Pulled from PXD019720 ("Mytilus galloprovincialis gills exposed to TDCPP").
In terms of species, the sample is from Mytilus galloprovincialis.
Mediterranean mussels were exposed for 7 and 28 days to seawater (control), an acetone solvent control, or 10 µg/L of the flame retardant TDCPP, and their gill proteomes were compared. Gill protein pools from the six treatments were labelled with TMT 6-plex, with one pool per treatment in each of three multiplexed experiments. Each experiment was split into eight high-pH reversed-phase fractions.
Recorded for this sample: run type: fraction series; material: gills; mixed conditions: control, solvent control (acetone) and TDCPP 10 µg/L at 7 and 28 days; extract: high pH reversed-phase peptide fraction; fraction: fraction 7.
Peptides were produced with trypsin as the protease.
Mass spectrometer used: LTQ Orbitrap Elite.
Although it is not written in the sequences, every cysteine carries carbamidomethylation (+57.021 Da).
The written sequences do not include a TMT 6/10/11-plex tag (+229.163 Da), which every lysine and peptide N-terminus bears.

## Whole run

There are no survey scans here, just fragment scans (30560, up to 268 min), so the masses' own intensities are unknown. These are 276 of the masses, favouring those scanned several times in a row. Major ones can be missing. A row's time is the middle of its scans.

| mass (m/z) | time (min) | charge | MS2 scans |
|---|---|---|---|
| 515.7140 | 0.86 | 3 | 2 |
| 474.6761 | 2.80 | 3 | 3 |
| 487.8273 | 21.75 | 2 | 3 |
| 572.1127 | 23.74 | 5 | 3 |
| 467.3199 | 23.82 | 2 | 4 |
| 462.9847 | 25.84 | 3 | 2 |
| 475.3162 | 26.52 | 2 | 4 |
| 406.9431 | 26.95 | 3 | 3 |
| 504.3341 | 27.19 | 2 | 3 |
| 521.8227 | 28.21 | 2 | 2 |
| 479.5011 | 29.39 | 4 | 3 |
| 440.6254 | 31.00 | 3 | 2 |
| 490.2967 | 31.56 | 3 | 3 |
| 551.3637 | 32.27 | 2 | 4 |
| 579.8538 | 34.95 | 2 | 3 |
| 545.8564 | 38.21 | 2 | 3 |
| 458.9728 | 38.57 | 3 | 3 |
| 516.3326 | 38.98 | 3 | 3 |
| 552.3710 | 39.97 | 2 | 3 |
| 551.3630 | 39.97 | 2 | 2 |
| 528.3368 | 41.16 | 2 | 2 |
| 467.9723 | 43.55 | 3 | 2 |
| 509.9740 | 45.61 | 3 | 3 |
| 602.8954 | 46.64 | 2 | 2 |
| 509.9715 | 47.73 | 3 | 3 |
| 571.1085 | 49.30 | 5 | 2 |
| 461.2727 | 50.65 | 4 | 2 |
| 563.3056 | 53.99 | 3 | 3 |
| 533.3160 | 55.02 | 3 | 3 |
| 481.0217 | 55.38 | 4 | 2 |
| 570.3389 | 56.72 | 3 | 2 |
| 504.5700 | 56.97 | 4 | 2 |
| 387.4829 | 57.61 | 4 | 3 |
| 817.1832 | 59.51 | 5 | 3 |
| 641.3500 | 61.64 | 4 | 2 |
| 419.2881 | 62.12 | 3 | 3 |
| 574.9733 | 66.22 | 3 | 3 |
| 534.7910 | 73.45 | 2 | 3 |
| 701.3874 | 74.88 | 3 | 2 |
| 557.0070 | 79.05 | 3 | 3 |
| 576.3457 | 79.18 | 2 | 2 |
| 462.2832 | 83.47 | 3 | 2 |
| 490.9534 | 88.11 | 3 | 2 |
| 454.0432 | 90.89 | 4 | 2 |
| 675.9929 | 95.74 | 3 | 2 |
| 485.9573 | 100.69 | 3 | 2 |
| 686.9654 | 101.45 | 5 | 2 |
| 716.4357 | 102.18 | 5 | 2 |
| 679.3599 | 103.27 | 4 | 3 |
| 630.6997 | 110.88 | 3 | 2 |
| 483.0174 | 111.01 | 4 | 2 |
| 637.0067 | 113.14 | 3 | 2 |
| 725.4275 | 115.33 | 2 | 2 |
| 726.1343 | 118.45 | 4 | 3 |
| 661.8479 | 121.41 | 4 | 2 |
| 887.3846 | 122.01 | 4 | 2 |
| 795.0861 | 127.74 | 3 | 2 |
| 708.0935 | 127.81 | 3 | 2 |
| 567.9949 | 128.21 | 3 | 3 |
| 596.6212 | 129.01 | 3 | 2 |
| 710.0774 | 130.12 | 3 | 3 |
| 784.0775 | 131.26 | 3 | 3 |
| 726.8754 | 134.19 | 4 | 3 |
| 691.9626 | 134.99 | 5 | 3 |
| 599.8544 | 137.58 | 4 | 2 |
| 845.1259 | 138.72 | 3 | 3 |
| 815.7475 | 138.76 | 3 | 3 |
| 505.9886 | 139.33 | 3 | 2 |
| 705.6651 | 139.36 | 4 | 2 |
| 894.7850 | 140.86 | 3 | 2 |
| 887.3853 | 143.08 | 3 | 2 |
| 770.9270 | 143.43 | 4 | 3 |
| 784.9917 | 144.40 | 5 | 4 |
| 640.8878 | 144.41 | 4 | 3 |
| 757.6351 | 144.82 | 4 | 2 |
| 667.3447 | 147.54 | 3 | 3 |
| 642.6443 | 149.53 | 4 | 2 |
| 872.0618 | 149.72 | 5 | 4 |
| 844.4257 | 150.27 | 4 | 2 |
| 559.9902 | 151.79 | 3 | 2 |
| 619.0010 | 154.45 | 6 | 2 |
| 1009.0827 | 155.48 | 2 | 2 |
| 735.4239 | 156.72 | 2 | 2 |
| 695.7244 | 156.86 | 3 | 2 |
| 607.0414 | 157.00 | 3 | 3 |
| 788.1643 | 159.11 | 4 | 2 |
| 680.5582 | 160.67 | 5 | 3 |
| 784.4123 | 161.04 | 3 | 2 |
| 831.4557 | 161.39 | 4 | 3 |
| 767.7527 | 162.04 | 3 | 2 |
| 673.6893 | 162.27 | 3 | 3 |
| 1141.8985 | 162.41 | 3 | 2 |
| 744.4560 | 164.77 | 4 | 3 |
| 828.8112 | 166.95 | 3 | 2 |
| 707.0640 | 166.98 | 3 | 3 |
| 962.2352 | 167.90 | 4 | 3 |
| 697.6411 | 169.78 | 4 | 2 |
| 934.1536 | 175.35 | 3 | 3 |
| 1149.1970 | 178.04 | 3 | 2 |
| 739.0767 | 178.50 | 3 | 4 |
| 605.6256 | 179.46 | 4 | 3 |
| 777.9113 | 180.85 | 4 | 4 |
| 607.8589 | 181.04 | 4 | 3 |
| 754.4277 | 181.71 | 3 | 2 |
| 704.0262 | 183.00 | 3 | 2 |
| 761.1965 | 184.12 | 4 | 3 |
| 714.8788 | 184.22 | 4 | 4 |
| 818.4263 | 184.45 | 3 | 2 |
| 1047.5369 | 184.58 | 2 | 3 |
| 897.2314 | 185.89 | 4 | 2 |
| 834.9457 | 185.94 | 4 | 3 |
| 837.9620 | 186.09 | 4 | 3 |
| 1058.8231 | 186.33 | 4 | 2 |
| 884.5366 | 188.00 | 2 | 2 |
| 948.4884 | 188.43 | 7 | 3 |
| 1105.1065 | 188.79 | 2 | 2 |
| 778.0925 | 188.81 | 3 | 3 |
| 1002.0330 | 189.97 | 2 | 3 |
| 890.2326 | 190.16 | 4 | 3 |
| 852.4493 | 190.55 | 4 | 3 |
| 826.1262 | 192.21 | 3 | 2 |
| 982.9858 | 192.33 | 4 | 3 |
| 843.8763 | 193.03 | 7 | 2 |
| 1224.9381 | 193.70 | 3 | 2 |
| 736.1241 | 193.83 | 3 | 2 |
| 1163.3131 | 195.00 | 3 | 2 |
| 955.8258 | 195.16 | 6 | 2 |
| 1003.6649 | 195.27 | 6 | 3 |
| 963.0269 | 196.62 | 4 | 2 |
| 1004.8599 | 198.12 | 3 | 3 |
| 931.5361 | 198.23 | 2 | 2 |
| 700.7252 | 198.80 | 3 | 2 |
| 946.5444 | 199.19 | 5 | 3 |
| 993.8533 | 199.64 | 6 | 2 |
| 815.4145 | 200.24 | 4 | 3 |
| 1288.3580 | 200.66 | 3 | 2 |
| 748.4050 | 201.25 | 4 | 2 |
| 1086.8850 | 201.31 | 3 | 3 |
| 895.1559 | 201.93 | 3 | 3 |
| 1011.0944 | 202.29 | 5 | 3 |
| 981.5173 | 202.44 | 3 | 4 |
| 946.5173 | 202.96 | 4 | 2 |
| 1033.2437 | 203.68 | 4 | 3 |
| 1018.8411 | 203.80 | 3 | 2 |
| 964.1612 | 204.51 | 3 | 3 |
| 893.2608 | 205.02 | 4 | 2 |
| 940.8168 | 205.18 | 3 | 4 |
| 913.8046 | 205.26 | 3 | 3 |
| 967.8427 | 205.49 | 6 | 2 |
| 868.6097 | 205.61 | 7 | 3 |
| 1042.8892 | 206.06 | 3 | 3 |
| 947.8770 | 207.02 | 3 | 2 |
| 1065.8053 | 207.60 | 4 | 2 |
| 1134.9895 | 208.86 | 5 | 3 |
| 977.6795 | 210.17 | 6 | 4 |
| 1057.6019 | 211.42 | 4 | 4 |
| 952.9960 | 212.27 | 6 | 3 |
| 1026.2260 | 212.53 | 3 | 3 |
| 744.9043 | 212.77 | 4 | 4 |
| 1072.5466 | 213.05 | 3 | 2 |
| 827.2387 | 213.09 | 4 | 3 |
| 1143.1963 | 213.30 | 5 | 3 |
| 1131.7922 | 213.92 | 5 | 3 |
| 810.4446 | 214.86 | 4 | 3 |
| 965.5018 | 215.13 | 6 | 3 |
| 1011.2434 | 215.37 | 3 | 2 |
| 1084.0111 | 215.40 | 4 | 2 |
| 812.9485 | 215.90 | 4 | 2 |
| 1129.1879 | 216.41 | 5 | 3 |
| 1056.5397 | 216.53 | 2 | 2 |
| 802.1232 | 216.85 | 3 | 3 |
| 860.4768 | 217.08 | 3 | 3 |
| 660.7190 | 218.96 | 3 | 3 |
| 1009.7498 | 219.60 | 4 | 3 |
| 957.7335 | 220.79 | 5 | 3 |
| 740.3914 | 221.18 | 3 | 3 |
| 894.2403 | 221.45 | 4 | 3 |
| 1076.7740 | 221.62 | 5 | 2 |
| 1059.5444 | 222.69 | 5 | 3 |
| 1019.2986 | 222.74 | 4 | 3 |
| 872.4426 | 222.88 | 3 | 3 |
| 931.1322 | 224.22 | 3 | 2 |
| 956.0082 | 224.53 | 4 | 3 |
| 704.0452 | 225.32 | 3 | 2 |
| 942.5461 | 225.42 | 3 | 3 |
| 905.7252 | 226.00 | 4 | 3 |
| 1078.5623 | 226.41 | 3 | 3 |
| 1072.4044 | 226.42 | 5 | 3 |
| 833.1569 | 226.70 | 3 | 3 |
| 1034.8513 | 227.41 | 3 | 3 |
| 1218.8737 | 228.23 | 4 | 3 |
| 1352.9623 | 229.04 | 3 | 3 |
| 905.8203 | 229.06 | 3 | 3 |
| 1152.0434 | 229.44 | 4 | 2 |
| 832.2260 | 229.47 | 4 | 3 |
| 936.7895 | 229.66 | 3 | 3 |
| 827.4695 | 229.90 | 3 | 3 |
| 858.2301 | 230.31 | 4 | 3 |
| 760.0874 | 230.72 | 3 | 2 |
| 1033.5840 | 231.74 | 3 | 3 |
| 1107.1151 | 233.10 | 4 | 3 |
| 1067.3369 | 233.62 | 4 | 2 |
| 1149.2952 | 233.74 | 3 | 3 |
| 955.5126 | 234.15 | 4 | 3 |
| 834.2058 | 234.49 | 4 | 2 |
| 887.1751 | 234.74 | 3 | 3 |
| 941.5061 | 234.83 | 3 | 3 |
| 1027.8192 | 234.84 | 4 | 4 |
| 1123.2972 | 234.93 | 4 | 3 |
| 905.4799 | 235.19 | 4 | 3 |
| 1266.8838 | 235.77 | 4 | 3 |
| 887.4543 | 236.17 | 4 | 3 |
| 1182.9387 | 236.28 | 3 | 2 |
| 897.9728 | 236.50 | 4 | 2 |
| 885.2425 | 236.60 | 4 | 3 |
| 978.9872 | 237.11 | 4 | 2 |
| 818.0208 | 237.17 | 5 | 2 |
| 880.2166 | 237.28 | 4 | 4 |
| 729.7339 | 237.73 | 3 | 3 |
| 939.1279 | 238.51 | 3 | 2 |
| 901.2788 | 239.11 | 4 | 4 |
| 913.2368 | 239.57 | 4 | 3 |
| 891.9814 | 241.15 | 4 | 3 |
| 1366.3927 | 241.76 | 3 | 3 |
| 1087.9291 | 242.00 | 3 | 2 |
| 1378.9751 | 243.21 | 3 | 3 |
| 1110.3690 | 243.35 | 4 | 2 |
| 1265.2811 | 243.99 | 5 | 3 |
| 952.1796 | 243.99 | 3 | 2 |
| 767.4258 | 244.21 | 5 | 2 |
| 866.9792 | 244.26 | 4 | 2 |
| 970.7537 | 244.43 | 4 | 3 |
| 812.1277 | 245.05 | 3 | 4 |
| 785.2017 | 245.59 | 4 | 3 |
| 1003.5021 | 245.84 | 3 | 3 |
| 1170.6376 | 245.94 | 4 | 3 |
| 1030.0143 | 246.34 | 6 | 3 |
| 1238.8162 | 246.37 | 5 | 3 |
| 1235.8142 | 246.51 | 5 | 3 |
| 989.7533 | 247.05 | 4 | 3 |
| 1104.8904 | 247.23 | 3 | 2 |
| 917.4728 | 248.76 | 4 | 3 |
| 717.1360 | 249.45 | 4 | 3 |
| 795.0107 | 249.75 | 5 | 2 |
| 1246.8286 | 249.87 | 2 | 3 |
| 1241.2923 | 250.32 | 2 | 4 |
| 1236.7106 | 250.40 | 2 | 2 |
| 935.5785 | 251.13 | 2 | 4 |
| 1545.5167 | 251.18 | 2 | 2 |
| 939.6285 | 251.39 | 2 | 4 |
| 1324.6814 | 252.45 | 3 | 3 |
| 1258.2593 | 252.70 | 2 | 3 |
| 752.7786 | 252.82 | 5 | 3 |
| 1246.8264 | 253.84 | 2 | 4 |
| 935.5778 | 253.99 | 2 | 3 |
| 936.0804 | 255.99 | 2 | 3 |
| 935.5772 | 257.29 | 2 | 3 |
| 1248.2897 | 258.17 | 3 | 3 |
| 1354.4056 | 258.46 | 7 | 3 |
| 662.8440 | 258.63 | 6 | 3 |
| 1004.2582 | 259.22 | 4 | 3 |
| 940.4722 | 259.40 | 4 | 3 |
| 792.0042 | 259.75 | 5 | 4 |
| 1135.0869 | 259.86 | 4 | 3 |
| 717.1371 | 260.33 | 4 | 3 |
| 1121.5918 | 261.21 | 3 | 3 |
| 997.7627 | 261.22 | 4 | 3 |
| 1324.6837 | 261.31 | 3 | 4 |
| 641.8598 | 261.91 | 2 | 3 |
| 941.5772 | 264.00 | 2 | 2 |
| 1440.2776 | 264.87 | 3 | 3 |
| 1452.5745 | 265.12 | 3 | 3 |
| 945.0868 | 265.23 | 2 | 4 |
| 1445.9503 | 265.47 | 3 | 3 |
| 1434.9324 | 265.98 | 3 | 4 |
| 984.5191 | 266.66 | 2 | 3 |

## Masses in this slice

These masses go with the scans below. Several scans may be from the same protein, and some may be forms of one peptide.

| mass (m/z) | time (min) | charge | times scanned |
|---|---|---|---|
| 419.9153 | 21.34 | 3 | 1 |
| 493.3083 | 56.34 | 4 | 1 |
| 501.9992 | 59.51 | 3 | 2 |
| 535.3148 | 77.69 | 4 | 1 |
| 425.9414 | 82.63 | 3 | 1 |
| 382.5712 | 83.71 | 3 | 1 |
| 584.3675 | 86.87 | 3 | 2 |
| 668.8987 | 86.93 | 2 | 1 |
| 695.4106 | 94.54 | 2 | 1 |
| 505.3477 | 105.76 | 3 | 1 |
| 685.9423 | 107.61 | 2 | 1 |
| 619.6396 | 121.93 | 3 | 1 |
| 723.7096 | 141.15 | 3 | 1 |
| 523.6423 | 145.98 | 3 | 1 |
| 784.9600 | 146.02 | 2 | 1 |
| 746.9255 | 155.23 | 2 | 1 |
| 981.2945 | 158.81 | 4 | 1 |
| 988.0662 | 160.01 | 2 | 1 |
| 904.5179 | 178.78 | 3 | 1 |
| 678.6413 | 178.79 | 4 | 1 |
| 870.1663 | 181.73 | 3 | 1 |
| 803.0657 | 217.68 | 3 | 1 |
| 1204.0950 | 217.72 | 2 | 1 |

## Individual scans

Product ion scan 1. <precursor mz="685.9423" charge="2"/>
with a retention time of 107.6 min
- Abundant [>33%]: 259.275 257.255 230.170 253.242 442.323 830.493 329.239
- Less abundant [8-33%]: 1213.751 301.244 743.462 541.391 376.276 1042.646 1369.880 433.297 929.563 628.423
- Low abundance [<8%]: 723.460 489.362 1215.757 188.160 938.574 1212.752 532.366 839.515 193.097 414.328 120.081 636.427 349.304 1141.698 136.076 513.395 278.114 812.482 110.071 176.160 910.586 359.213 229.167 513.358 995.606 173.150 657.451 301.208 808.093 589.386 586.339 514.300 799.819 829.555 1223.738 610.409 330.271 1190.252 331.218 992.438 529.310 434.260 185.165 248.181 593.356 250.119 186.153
Proposed sequence: VLVSGPGVGK
Est. probability: 0.99
Other possibilities: n/a
Ions assigned: 376.28 [y1], 433.30 [y2], 532.37 [y3], 589.39 [y4], 743.46 [y6], 830.49 [y7], 929.56 [y8], 1042.65 [y9], 329.24 [b1], 442.32 [b2], 541.39 [b3], 628.42 [b4], 839.52 [b7], 995.61 [b9], 812.48 [y7-H2O], 610.41 [b4-H2O], 301.24 [a1], 414.33 [a2], 513.40 [a3], 230.17 [tag ion]

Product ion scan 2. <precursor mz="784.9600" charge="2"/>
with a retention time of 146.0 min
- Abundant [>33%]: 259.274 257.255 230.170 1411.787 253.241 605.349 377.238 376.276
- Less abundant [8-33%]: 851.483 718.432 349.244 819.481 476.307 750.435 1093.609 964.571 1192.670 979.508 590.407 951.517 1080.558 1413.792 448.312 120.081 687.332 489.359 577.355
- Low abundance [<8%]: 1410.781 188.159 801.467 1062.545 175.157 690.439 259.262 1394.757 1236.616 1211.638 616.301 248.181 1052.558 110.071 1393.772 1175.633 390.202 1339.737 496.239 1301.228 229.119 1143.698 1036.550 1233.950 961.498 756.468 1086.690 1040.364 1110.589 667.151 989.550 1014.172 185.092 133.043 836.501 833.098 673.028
Proposed sequence: FVELTCTIK
Est. probability: 0.99
Other possibilities: n/a
Ions assigned: 376.28 [y1], 489.36 [y2], 590.41 [y3], 750.44 [y4], 851.48 [y5], 964.57 [y6], 1093.61 [y7], 1192.67 [y8], 377.24 [b1], 476.31 [b2], 605.35 [b3], 718.43 [b4], 819.48 [b5], 979.51 [b6], 1080.56 [b7], 801.47 [b5-H2O], 961.50 [b6-H2O], 1062.55 [b7-H2O], 1175.63 [b8-H2O], 349.24 [a1], 448.31 [a2], 577.36 [a3], 690.44 [a4], 951.52 [a6], 1052.56 [a7], 229.12 [internal-VE], 120.08 [immonium F], 133.04 [immonium C(cam)], 230.17 [tag ion]

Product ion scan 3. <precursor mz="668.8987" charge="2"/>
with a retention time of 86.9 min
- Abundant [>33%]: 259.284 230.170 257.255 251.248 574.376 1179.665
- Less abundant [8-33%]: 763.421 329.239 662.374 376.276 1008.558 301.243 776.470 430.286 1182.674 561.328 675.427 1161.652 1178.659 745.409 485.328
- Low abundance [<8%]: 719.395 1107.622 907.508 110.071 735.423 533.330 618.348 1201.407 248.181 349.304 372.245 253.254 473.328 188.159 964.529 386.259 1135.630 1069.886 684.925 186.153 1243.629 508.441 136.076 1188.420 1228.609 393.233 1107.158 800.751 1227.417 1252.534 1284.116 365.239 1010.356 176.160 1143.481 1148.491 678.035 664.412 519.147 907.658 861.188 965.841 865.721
Proposed sequence: VTMTTPTK
Est. probability: 0.99
Other possibilities: n/a
Ions assigned: 376.28 [y1], 574.38 [y3], 675.43 [y4], 776.47 [y5], 907.51 [y6], 1008.56 [y7], 329.24 [b1], 430.29 [b2], 561.33 [b3], 662.37 [b4], 763.42 [b5], 745.41 [b5-H2O], 301.24 [a1], 533.33 [a3], 735.42 [a5], 230.17 [tag ion]

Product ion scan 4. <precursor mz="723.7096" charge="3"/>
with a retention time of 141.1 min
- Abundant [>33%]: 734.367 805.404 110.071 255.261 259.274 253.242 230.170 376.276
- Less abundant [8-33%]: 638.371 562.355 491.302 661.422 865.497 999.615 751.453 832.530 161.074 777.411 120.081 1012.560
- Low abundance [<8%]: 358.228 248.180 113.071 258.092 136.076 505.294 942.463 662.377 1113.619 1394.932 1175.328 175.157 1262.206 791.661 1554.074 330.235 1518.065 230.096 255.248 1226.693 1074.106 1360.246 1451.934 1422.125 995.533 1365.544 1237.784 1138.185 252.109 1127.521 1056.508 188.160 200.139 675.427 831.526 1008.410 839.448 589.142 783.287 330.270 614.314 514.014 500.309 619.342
Proposed sequence: QFNDAHNTFNLFDK
Est. probability: 0.99
Other possibilities: n/a
Ions assigned: 376.28 [y1], 491.30 [y2], 638.37 [y3], 751.45 [y4], 865.50 [y5], 1012.56 [y6], 1113.62 [y7], 358.23 [b1], 505.29 [b2], 619.34 [b3], 734.37 [b4], 805.40 [b5], 942.46 [b6], 1056.51 [b7], 995.53 [y6-NH3], 330.24 [a1], 777.41 [a5], 252.11 [internal-HN], 110.07 [immonium H], 120.08 [immonium F], 230.17 [tag ion]

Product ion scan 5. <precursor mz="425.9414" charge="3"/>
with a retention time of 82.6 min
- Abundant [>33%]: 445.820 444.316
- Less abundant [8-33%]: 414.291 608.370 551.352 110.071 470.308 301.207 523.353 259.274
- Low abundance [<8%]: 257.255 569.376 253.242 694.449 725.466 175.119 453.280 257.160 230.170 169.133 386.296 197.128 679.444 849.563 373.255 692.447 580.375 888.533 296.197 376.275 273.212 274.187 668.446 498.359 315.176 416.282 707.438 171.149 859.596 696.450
Proposed sequence: ALHGVVPVVR
Est. probability: 0.99
Other possibilities: n/a
Ions assigned: 175.12 [y1], 274.19 [y2], 373.26 [y3], 470.31 [y4], 569.38 [y5], 668.45 [y6], 725.47 [y7], 301.21 [b1], 414.29 [b2], 551.35 [b3], 608.37 [b4], 707.44 [b5], 257.16 [y2-NH3], 453.28 [y4-NH3], 273.21 [a1], 386.30 [a2], 523.35 [a3], 580.38 [a4], 679.44 [a5], 169.13 [internal-VP-CO], 197.13 [internal-VP], 296.20 [internal-VVP], 110.07 [immonium H], 230.17 [tag ion]

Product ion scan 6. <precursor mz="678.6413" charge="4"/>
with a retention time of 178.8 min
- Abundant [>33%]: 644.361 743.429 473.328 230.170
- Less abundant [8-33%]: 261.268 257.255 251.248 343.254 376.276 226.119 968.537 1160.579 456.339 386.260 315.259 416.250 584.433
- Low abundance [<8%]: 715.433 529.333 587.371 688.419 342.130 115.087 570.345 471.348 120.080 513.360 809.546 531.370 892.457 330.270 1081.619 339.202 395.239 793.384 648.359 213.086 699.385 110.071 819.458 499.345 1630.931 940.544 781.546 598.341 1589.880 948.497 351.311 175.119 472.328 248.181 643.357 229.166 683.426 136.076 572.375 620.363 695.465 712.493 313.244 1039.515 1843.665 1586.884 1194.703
Proposed sequence: WLDVPQLIKPDEMTNPK
Est. probability: 0.99
Other possibilities: n/a
Ions assigned: 376.28 [y1], 473.33 [y2], 587.37 [y3], 688.42 [y4], 819.46 [y5], 948.50 [y6], 1160.58 [y8], 1630.93 [y10], 416.25 [b1], 529.33 [b2], 644.36 [b3], 743.43 [b4], 968.54 [b6], 1081.62 [b7], 1194.70 [b8], 570.35 [y3-NH3], 715.43 [a4], 940.54 [a6], 213.09 [internal-PD], 226.12 [internal-PQ], 339.20 [internal-PQL], 342.13 [internal-PDE], 471.35 [internal-IK], 584.43 [internal-LIK], 683.43 [internal-IKPD], 699.39 [internal-KPDE], 712.49 [internal-QLIK], 809.55 [internal-PQLIK], 230.17 [tag ion]

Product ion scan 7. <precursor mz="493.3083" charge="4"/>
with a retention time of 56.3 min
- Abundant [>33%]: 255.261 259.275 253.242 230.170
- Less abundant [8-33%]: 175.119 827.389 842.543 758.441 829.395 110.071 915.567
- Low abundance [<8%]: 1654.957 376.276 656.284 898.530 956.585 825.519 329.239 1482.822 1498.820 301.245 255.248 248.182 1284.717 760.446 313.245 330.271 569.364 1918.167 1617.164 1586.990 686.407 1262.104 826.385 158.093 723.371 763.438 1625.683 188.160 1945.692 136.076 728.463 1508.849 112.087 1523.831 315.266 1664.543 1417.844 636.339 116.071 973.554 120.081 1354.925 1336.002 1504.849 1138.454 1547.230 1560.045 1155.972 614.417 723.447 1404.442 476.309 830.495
Proposed sequence: VKNDVNPNKVR
Est. probability: 0.90
Other possibilities: n/a
Ions assigned: 175.12 [y1], 842.54 [y5], 956.59 [y6], 1284.72 [y9], 329.24 [b1], 915.57 [b4], 158.09 [y1-NH3], 614.42 [y3-NH3], 728.46 [y4-NH3], 825.52 [y5-NH3], 301.25 [a1], 112.09 [immonium R-NH3], 230.17 [tag ion]

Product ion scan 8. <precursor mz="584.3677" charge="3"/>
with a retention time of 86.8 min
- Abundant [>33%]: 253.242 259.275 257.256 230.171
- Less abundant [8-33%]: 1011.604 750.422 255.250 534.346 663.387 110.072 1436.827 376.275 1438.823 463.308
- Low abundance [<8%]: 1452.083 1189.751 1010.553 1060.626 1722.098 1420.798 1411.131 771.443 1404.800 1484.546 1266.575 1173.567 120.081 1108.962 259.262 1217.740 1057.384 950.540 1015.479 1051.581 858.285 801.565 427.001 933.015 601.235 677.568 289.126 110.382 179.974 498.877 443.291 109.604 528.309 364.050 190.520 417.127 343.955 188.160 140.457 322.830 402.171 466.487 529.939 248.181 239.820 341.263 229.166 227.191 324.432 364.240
Proposed sequence: KLTSLSEASK
Est. probability: 0.90
Other possibilities: n/a
Ions assigned: 376.28 [y1], 463.31 [y2], 534.35 [y3], 663.39 [y4], 750.42 [y5], 950.54 [y7], 1051.58 [y8], 801.57 [b3], 1217.74 [b7], 1189.75 [a7], 230.17 [tag ion]

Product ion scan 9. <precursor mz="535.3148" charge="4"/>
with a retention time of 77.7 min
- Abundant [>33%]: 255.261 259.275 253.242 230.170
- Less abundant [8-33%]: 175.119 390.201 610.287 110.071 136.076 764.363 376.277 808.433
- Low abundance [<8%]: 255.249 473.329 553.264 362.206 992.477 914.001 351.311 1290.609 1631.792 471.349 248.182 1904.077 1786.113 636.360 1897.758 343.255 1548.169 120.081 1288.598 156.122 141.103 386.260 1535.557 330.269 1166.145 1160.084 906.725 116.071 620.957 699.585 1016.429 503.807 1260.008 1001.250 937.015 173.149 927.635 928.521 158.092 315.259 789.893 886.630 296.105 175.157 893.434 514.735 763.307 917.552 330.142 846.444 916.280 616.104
Proposed sequence: CYGPGLDKTKGVR
Est. probability: 0.90
Other possibilities: n/a
Ions assigned: 175.12 [y1], 390.20 [b1], 553.26 [b2], 610.29 [b3], 764.36 [b5], 992.48 [b7], 158.09 [y1-NH3], 386.26 [y5-H2O²⁺], 362.21 [a1], 136.08 [immonium Y], 230.17 [tag ion]

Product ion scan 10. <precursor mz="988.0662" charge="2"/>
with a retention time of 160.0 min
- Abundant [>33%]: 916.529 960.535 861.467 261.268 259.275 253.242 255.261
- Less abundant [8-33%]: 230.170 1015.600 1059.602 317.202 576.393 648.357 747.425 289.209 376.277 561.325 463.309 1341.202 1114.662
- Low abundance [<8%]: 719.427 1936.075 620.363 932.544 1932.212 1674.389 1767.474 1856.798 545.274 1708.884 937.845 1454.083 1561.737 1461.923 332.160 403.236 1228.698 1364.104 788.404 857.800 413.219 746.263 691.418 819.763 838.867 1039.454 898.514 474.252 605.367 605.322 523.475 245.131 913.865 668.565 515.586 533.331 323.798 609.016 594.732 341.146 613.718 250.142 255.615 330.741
Proposed sequence: SPFSVNVVPGADLSK
Est. probability: 0.99
Other possibilities: n/a
Ions assigned: 376.28 [y1], 463.31 [y2], 576.39 [y3], 691.42 [y4], 916.53 [y7], 1015.60 [y8], 1114.66 [y9], 317.20 [b1], 561.33 [b3], 648.36 [b4], 747.43 [b5], 861.47 [b6], 960.54 [b7], 1059.60 [b8], 898.51 [y7-H2O], 289.21 [a1], 533.33 [a3], 620.36 [a4], 719.43 [a5], 932.54 [a7], 332.16 [internal-PFS], 341.15 [internal-PGAD], 545.27 [internal-PFSVN], 230.17 [tag ion]

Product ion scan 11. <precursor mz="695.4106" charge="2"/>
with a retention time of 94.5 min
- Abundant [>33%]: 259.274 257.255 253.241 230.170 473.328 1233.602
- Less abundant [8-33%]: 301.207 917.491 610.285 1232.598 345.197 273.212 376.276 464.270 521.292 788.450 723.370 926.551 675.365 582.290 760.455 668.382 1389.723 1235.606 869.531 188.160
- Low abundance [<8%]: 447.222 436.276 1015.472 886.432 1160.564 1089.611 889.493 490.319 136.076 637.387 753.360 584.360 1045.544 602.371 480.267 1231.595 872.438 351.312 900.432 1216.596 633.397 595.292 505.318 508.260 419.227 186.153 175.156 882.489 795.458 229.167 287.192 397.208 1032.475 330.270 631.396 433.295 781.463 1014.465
Proposed sequence: AYGPGLEPK
Est. probability: 0.99
Other possibilities: n/a
Ions assigned: 376.28 [y1], 473.33 [y2], 602.37 [y3], 869.53 [y6], 926.55 [y7], 1089.61 [y8], 301.21 [b1], 464.27 [b2], 521.29 [b3], 675.37 [b5], 788.45 [b6], 917.49 [b7], 584.36 [y3-H2O], 273.21 [a1], 436.28 [a2], 760.46 [a6], 889.49 [a7], 397.21 [internal-PGLE], 136.08 [immonium Y], 230.17 [tag ion]

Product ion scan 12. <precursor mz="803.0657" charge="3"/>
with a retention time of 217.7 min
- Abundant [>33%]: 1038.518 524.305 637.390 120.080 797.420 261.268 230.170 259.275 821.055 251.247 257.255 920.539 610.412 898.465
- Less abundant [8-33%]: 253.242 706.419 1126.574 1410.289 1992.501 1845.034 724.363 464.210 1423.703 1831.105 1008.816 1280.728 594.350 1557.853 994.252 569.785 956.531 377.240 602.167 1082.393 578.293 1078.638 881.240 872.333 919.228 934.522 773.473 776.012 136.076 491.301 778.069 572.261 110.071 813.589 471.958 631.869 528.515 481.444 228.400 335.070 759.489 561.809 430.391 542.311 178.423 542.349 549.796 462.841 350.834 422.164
Proposed sequence: FFLCTLDNEGGSLFLSSDR
Est. probability: 0.99
Other possibilities: n/a
Ions assigned: 464.21 [y4], 724.36 [y6], 1038.52 [y10], 377.24 [b1], 524.31 [b2], 637.39 [b3], 797.42 [b4], 898.47 [b5], 1126.57 [b7], 120.08 [immonium F], 230.17 [tag ion]

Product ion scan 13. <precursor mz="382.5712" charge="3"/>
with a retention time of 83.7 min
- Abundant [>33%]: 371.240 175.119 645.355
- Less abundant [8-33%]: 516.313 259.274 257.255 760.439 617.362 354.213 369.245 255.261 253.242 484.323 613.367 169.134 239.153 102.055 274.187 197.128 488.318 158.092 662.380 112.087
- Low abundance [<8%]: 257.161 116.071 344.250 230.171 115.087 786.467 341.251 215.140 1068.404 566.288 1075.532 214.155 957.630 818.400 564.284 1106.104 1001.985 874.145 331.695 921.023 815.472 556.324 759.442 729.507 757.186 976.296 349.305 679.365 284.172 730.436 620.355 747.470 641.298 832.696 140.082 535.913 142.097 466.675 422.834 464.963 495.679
Proposed sequence: RFEIPVR
Est. probability: 0.99
Other possibilities: n/a
Ions assigned: 175.12 [y1], 274.19 [y2], 371.24 [y3], 484.32 [y4], 613.37 [y5], 760.44 [y6], 662.38 [b3], 331.70 [b3²⁺], 158.09 [y1-NH3], 257.16 [y2-NH3], 354.21 [y3-NH3], 516.31 [b2-NH3], 645.36 [b3-NH3], 169.13 [internal-PV-CO], 197.13 [internal-PV], 102.06 [immonium E], 112.09 [immonium R-NH3], 230.17 [tag ion]

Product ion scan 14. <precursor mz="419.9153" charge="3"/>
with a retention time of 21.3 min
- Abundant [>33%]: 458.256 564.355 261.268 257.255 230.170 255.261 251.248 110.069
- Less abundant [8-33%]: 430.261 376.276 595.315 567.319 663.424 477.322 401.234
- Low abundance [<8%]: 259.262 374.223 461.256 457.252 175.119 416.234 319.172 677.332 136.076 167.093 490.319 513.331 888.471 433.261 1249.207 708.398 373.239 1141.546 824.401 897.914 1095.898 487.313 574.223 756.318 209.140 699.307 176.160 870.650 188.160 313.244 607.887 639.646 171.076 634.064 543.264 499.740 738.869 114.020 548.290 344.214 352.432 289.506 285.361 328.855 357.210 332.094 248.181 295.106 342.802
Proposed sequence: GNGHVSTK
Est. probability: 0.99
Other possibilities: n/a
Ions assigned: 376.28 [y1], 477.32 [y2], 564.36 [y3], 663.42 [y4], 401.23 [b2], 458.26 [b3], 595.32 [b4], 373.24 [a2], 430.26 [a3], 567.32 [a4], 110.07 [immonium H], 230.17 [tag ion]

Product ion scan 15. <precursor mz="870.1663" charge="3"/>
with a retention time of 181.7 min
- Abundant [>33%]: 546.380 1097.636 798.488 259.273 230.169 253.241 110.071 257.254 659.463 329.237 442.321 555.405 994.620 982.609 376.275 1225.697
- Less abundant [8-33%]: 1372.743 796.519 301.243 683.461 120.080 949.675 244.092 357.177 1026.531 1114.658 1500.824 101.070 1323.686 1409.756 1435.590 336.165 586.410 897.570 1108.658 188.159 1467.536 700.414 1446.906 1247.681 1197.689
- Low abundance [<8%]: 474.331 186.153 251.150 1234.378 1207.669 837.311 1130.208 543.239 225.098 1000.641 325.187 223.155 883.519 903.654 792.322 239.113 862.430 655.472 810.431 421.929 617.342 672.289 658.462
Proposed sequence: VIIQDALDQFQNPTHIAVK
Est. probability: 0.99
Other possibilities: n/a
Ions assigned: 376.28 [y1], 546.38 [y3], 659.46 [y4], 796.52 [y5], 897.57 [y6], 994.62 [y7], 1108.66 [y8], 329.24 [b1], 442.32 [b2], 555.41 [b3], 683.46 [b4], 798.49 [b5], 982.61 [b7], 1097.64 [b8], 1225.70 [b9], 1500.82 [b11], 301.24 [a1], 655.47 [a4], 223.16 [internal-HI-CO], 239.11 [internal-TH], 244.09 [internal-QD], 251.15 [internal-HI], 336.17 [internal-PTH], 357.18 [internal-IQD], 101.07 [immonium Q], 110.07 [immonium H], 120.08 [immonium F], 230.17 [tag ion]

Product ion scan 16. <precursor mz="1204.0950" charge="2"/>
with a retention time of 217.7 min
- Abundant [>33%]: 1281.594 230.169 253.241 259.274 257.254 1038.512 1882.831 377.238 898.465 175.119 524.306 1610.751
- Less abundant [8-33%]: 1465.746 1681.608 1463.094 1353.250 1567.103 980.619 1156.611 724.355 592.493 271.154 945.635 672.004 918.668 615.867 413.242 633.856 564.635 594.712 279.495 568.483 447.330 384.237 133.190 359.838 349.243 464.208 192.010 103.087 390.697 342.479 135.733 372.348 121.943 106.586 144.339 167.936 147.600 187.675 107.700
The same neutral mass as scan 12, at another charge and at about the same time. Recurring here: that scan's b1, b2, b5, y4, y6 and y10.
Proposed sequence: FFLCTLDNEGGSLFLSSDR
Est. probability: 0.99
Other possibilities: n/a
Ions assigned: 175.12 [y1], 464.21 [y4], 724.36 [y6], 1038.51 [y10], 1281.59 [y12], 1610.75 [y15], 377.24 [b1], 524.31 [b2], 898.47 [b5], 349.24 [a1], 230.17 [tag ion]

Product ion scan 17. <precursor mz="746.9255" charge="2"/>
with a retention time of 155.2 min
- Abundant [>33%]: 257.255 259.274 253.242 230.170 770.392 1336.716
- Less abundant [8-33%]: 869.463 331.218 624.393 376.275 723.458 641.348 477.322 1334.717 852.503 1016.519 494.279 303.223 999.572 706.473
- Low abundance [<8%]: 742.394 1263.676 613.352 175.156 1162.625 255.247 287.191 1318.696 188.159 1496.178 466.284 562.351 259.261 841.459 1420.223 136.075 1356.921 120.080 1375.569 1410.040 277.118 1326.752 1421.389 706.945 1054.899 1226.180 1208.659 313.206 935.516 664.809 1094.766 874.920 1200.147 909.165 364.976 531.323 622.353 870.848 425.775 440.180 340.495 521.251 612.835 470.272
Proposed sequence: TYFEVFTK
Est. probability: 0.99
Other possibilities: n/a
Ions assigned: 376.28 [y1], 477.32 [y2], 624.39 [y3], 723.46 [y4], 852.50 [y5], 999.57 [y6], 1162.63 [y7], 331.22 [b1], 494.28 [b2], 641.35 [b3], 770.39 [b4], 869.46 [b5], 1016.52 [b6], 303.22 [a1], 466.28 [a2], 613.35 [a3], 742.39 [a4], 841.46 [a5], 440.18 [internal-YFE], 120.08 [immonium F], 136.08 [immonium Y], 230.17 [tag ion]

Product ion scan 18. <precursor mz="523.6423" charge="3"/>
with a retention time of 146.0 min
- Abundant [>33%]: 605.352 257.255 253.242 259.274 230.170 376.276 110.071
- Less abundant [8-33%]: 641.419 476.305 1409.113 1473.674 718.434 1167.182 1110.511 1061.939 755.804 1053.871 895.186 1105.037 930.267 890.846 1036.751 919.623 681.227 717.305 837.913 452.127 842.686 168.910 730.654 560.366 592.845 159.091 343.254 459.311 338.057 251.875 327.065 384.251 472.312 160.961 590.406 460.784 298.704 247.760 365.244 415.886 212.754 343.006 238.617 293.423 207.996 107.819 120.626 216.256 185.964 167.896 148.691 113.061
Same neutral mass as scan 2, in a different charge state and at about the same time. Shared peaks include that scan's b2, b3, b4, y1 and y3.
Proposed sequence: FVELTCTIK
Est. probability: 0.95
Other possibilities: n/a
Ions assigned: 376.28 [y1], 590.41 [y3], 476.31 [b2], 605.35 [b3], 718.43 [b4], 230.17 [tag ion]

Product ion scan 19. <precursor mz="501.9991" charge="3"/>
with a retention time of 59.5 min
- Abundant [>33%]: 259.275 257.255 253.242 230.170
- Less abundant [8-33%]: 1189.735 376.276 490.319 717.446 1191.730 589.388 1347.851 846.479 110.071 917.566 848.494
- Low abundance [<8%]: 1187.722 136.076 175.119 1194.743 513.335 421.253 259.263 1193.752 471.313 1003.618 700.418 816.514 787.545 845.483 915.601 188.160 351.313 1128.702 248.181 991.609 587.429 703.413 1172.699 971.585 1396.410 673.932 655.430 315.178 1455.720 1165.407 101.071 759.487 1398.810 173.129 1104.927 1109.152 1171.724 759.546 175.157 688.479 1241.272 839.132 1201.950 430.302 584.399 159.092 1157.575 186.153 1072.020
Proposed sequence: KTVQVNK
Est. probability: 0.99
Other possibilities: n/a
Ions assigned: 376.28 [y1], 490.32 [y2], 589.39 [y3], 717.45 [y4], 816.51 [y5], 917.57 [y6], 587.43 [b1], 688.48 [b2], 787.55 [b3], 915.60 [b4], 700.42 [y4-NH3], 759.55 [a3], 101.07 [immonium Q], 230.17 [tag ion]

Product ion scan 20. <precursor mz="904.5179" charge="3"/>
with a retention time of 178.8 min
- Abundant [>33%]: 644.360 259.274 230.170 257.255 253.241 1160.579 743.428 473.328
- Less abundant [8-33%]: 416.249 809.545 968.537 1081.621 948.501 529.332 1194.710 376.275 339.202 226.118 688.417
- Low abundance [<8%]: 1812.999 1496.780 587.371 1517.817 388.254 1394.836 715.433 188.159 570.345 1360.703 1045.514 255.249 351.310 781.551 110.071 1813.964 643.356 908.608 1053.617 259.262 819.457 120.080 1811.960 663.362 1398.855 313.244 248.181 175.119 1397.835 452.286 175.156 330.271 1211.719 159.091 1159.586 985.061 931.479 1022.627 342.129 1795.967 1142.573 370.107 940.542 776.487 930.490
The same neutral mass as scan 6, at another charge and at about the same time. Shared peaks include that scan's b8, y1, y2, y3, y4, y5, y6 and y8.
Proposed sequence: WLDVPQLIKPDEMTNPK
Est. probability: 0.99
Other possibilities: n/a
Ions assigned: 376.28 [y1], 473.33 [y2], 587.37 [y3], 688.42 [y4], 819.46 [y5], 948.50 [y6], 1160.58 [y8], 985.06 [y13²⁺], 416.25 [b1], 529.33 [b2], 644.36 [b3], 743.43 [b4], 968.54 [b6], 1081.62 [b7], 1194.71 [b8], 776.49 [b9²⁺], 570.35 [y3-NH3], 930.49 [y6-H2O], 931.48 [y6-NH3], 1045.51 [y7-H2O], 1142.57 [y8-H2O], 388.25 [a1], 715.43 [a4], 940.54 [a6], 226.12 [internal-PQ], 339.20 [internal-PQL], 342.13 [internal-PDE], 452.29 [internal-PQLI], 809.55 [internal-PQLIK], 159.09 [immonium W], 230.17 [tag ion]

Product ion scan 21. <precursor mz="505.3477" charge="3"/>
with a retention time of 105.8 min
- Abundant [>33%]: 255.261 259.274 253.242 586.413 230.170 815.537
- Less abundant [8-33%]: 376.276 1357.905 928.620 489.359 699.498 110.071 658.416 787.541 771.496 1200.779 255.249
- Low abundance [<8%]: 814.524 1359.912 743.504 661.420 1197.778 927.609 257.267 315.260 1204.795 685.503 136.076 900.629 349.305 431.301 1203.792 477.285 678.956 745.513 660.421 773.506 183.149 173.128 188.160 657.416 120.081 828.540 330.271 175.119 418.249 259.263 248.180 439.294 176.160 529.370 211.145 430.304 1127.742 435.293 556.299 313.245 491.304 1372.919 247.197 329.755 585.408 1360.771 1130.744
Proposed sequence: KVEIPLK
Est. probability: 0.99
Other possibilities: n/a
Ions assigned: 376.28 [y1], 489.36 [y2], 586.41 [y3], 699.50 [y4], 828.54 [y5], 927.61 [y6], 815.54 [b3], 928.62 [b4], 787.54 [a3], 900.63 [a4], 230.17 [tag ion]

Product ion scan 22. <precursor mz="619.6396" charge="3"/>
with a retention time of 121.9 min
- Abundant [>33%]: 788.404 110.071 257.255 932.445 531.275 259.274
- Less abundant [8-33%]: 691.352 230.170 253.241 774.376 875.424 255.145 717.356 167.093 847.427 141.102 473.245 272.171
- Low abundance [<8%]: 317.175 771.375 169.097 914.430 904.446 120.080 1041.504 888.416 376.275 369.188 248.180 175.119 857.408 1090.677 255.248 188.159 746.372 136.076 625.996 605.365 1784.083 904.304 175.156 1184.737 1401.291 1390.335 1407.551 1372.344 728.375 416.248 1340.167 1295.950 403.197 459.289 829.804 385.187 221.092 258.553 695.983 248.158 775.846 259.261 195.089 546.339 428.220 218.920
Proposed sequence: WDWGTGHPAFSNPR
Est. probability: 0.99
Other possibilities: n/a
Ions assigned: 175.12 [y1], 272.17 [y2], 473.25 [y4], 691.35 [y6], 788.40 [y7], 416.25 [b1], 531.28 [b2], 717.36 [b3], 774.38 [b4], 875.42 [b5], 932.45 [b6], 255.15 [y2-NH3], 369.19 [y3-NH3], 771.38 [y7-NH3], 857.41 [b5-H2O], 914.43 [b6-H2O], 847.43 [a5], 904.45 [a6], 141.10 [internal-PA-CO], 167.09 [internal-GH-CO], 169.10 [internal-PA], 195.09 [internal-GH], 403.20 [internal-PAFS], 110.07 [immonium H], 120.08 [immonium F], 230.17 [tag ion]

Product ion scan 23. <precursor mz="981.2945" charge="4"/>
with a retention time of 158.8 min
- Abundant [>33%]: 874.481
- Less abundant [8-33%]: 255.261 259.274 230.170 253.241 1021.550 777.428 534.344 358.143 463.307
Proposed sequence: SKVDVQYAGKPVPGSPFPMEVFPGADASK
Est. probability: 0.60
Other possibilities: n/a
Ions assigned: 463.31 [y2], 534.34 [y3], 777.43 [y6], 874.48 [y7], 1021.55 [y8], 358.14 [internal-PME], 230.17 [tag ion]

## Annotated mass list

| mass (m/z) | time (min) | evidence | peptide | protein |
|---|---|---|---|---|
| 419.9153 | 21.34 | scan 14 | GNGHVSTK | Calmodulin (A0A8B6H905) |
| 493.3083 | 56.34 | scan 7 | VKNDVNPNKVR | Calponin-homology (CH) domain-containing protein (A0A8B6CDM1) |
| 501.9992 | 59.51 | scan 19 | KTVQVNK | Calponin-homology (CH) domain-containing protein (A0A8B6CDM1) |
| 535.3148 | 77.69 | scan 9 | CYGPGLDKTKGVR | Calponin-homology (CH) domain-containing protein (A0A8B6CDM1) |
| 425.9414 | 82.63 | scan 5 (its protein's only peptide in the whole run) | ALHGVVPVVR | Uncharacterized protein (A0A8B6D0V5) (rests on one peptide) |
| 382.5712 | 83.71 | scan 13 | RFEIPVR | Calponin-homology (CH) domain-containing protein (A0A8B6CDM1) |
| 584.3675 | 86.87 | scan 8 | KLTSLSEASK | Huntingtin interacting protein 1 (A0A8B6DSU3) |
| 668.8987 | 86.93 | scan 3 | VTMTTPTK | Calponin-homology (CH) domain-containing protein (A0A8B6CDM1) |
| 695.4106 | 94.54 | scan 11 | AYGPGLEPK | Calponin-homology (CH) domain-containing protein (A0A8B6CDM1) |
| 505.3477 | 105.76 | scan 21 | KVEIPLK | Calponin-homology (CH) domain-containing protein (A0A8B6CDM1) |
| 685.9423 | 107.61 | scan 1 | VLVSGPGVGK | Calponin-homology (CH) domain-containing protein (A0A8B6CDM1) |
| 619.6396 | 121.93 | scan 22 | WDWGTGHPAFSNPR | Vitelline coat lysin M7 (Q0H9P8) |
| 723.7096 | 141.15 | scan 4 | QFNDAHNTFNLFDK | Calmodulin (A0A8B6H905) |
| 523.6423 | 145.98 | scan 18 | FVELTCTIK | CD80-like immunoglobulin C2-set domain-containing protein (A0A8B6GVE1) |
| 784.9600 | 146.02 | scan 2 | FVELTCTIK | CD80-like immunoglobulin C2-set domain-containing protein (A0A8B6GVE1) |
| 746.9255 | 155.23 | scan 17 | TYFEVFTK | Calponin-homology (CH) domain-containing protein (A0A8B6CDM1) |
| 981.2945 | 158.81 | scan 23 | SKVDVQYAGKPVPGSPFPMEVFPGADASK (uncertain) | Calponin-homology (CH) domain-containing protein (A0A8B6CDM1), if the peptide is right |
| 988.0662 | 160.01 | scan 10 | SPFSVNVVPGADLSK | Calponin-homology (CH) domain-containing protein (A0A8B6CDM1) |
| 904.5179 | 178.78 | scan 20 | WLDVPQLIKPDEMTNPK | Calponin-homology (CH) domain-containing protein (A0A8B6CDM1) |
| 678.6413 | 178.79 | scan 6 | WLDVPQLIKPDEMTNPK | Calponin-homology (CH) domain-containing protein (A0A8B6CDM1) |
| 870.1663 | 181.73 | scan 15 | VIIQDALDQFQNPTHIAVK | Huntingtin interacting protein 1 (A0A8B6DSU3) |
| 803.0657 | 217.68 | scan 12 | FFLCTLDNEGGSLFLSSDR | Cilia- and flagella-associated protein 161 (A0A8B6F3H7) |
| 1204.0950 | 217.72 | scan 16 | FFLCTLDNEGGSLFLSSDR | Cilia- and flagella-associated protein 161 (A0A8B6F3H7) |

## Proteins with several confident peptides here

- Scans 1, 3, 6, 7, 9, 10, 11, 13, 17, 19, 20 and 21: 11 peptides of Calponin-homology (CH) domain-containing protein (MGAL_10B092334B, A0A8B6CDM1). These scans cover residues 85-101, 136-144, 252-259, 860-866, 946-953, 955-961, 1183-1197, 1573-1596, 1680-1689 and 1785-1791 of its 2730 residues. Scan 23 may belong here too.
- Scans 4 and 14: 2 peptides of Calmodulin (MGAL_10B040851, A0A8B6H905). These scans cover residues 10-23 and 25-32 of its 154 residues.
- Scans 8 and 15: 2 peptides of Huntingtin interacting protein 1 (MGAL_10B016943, A0A8B6DSU3). These scans cover residues 185-203 and 482-491 of its 599 residues.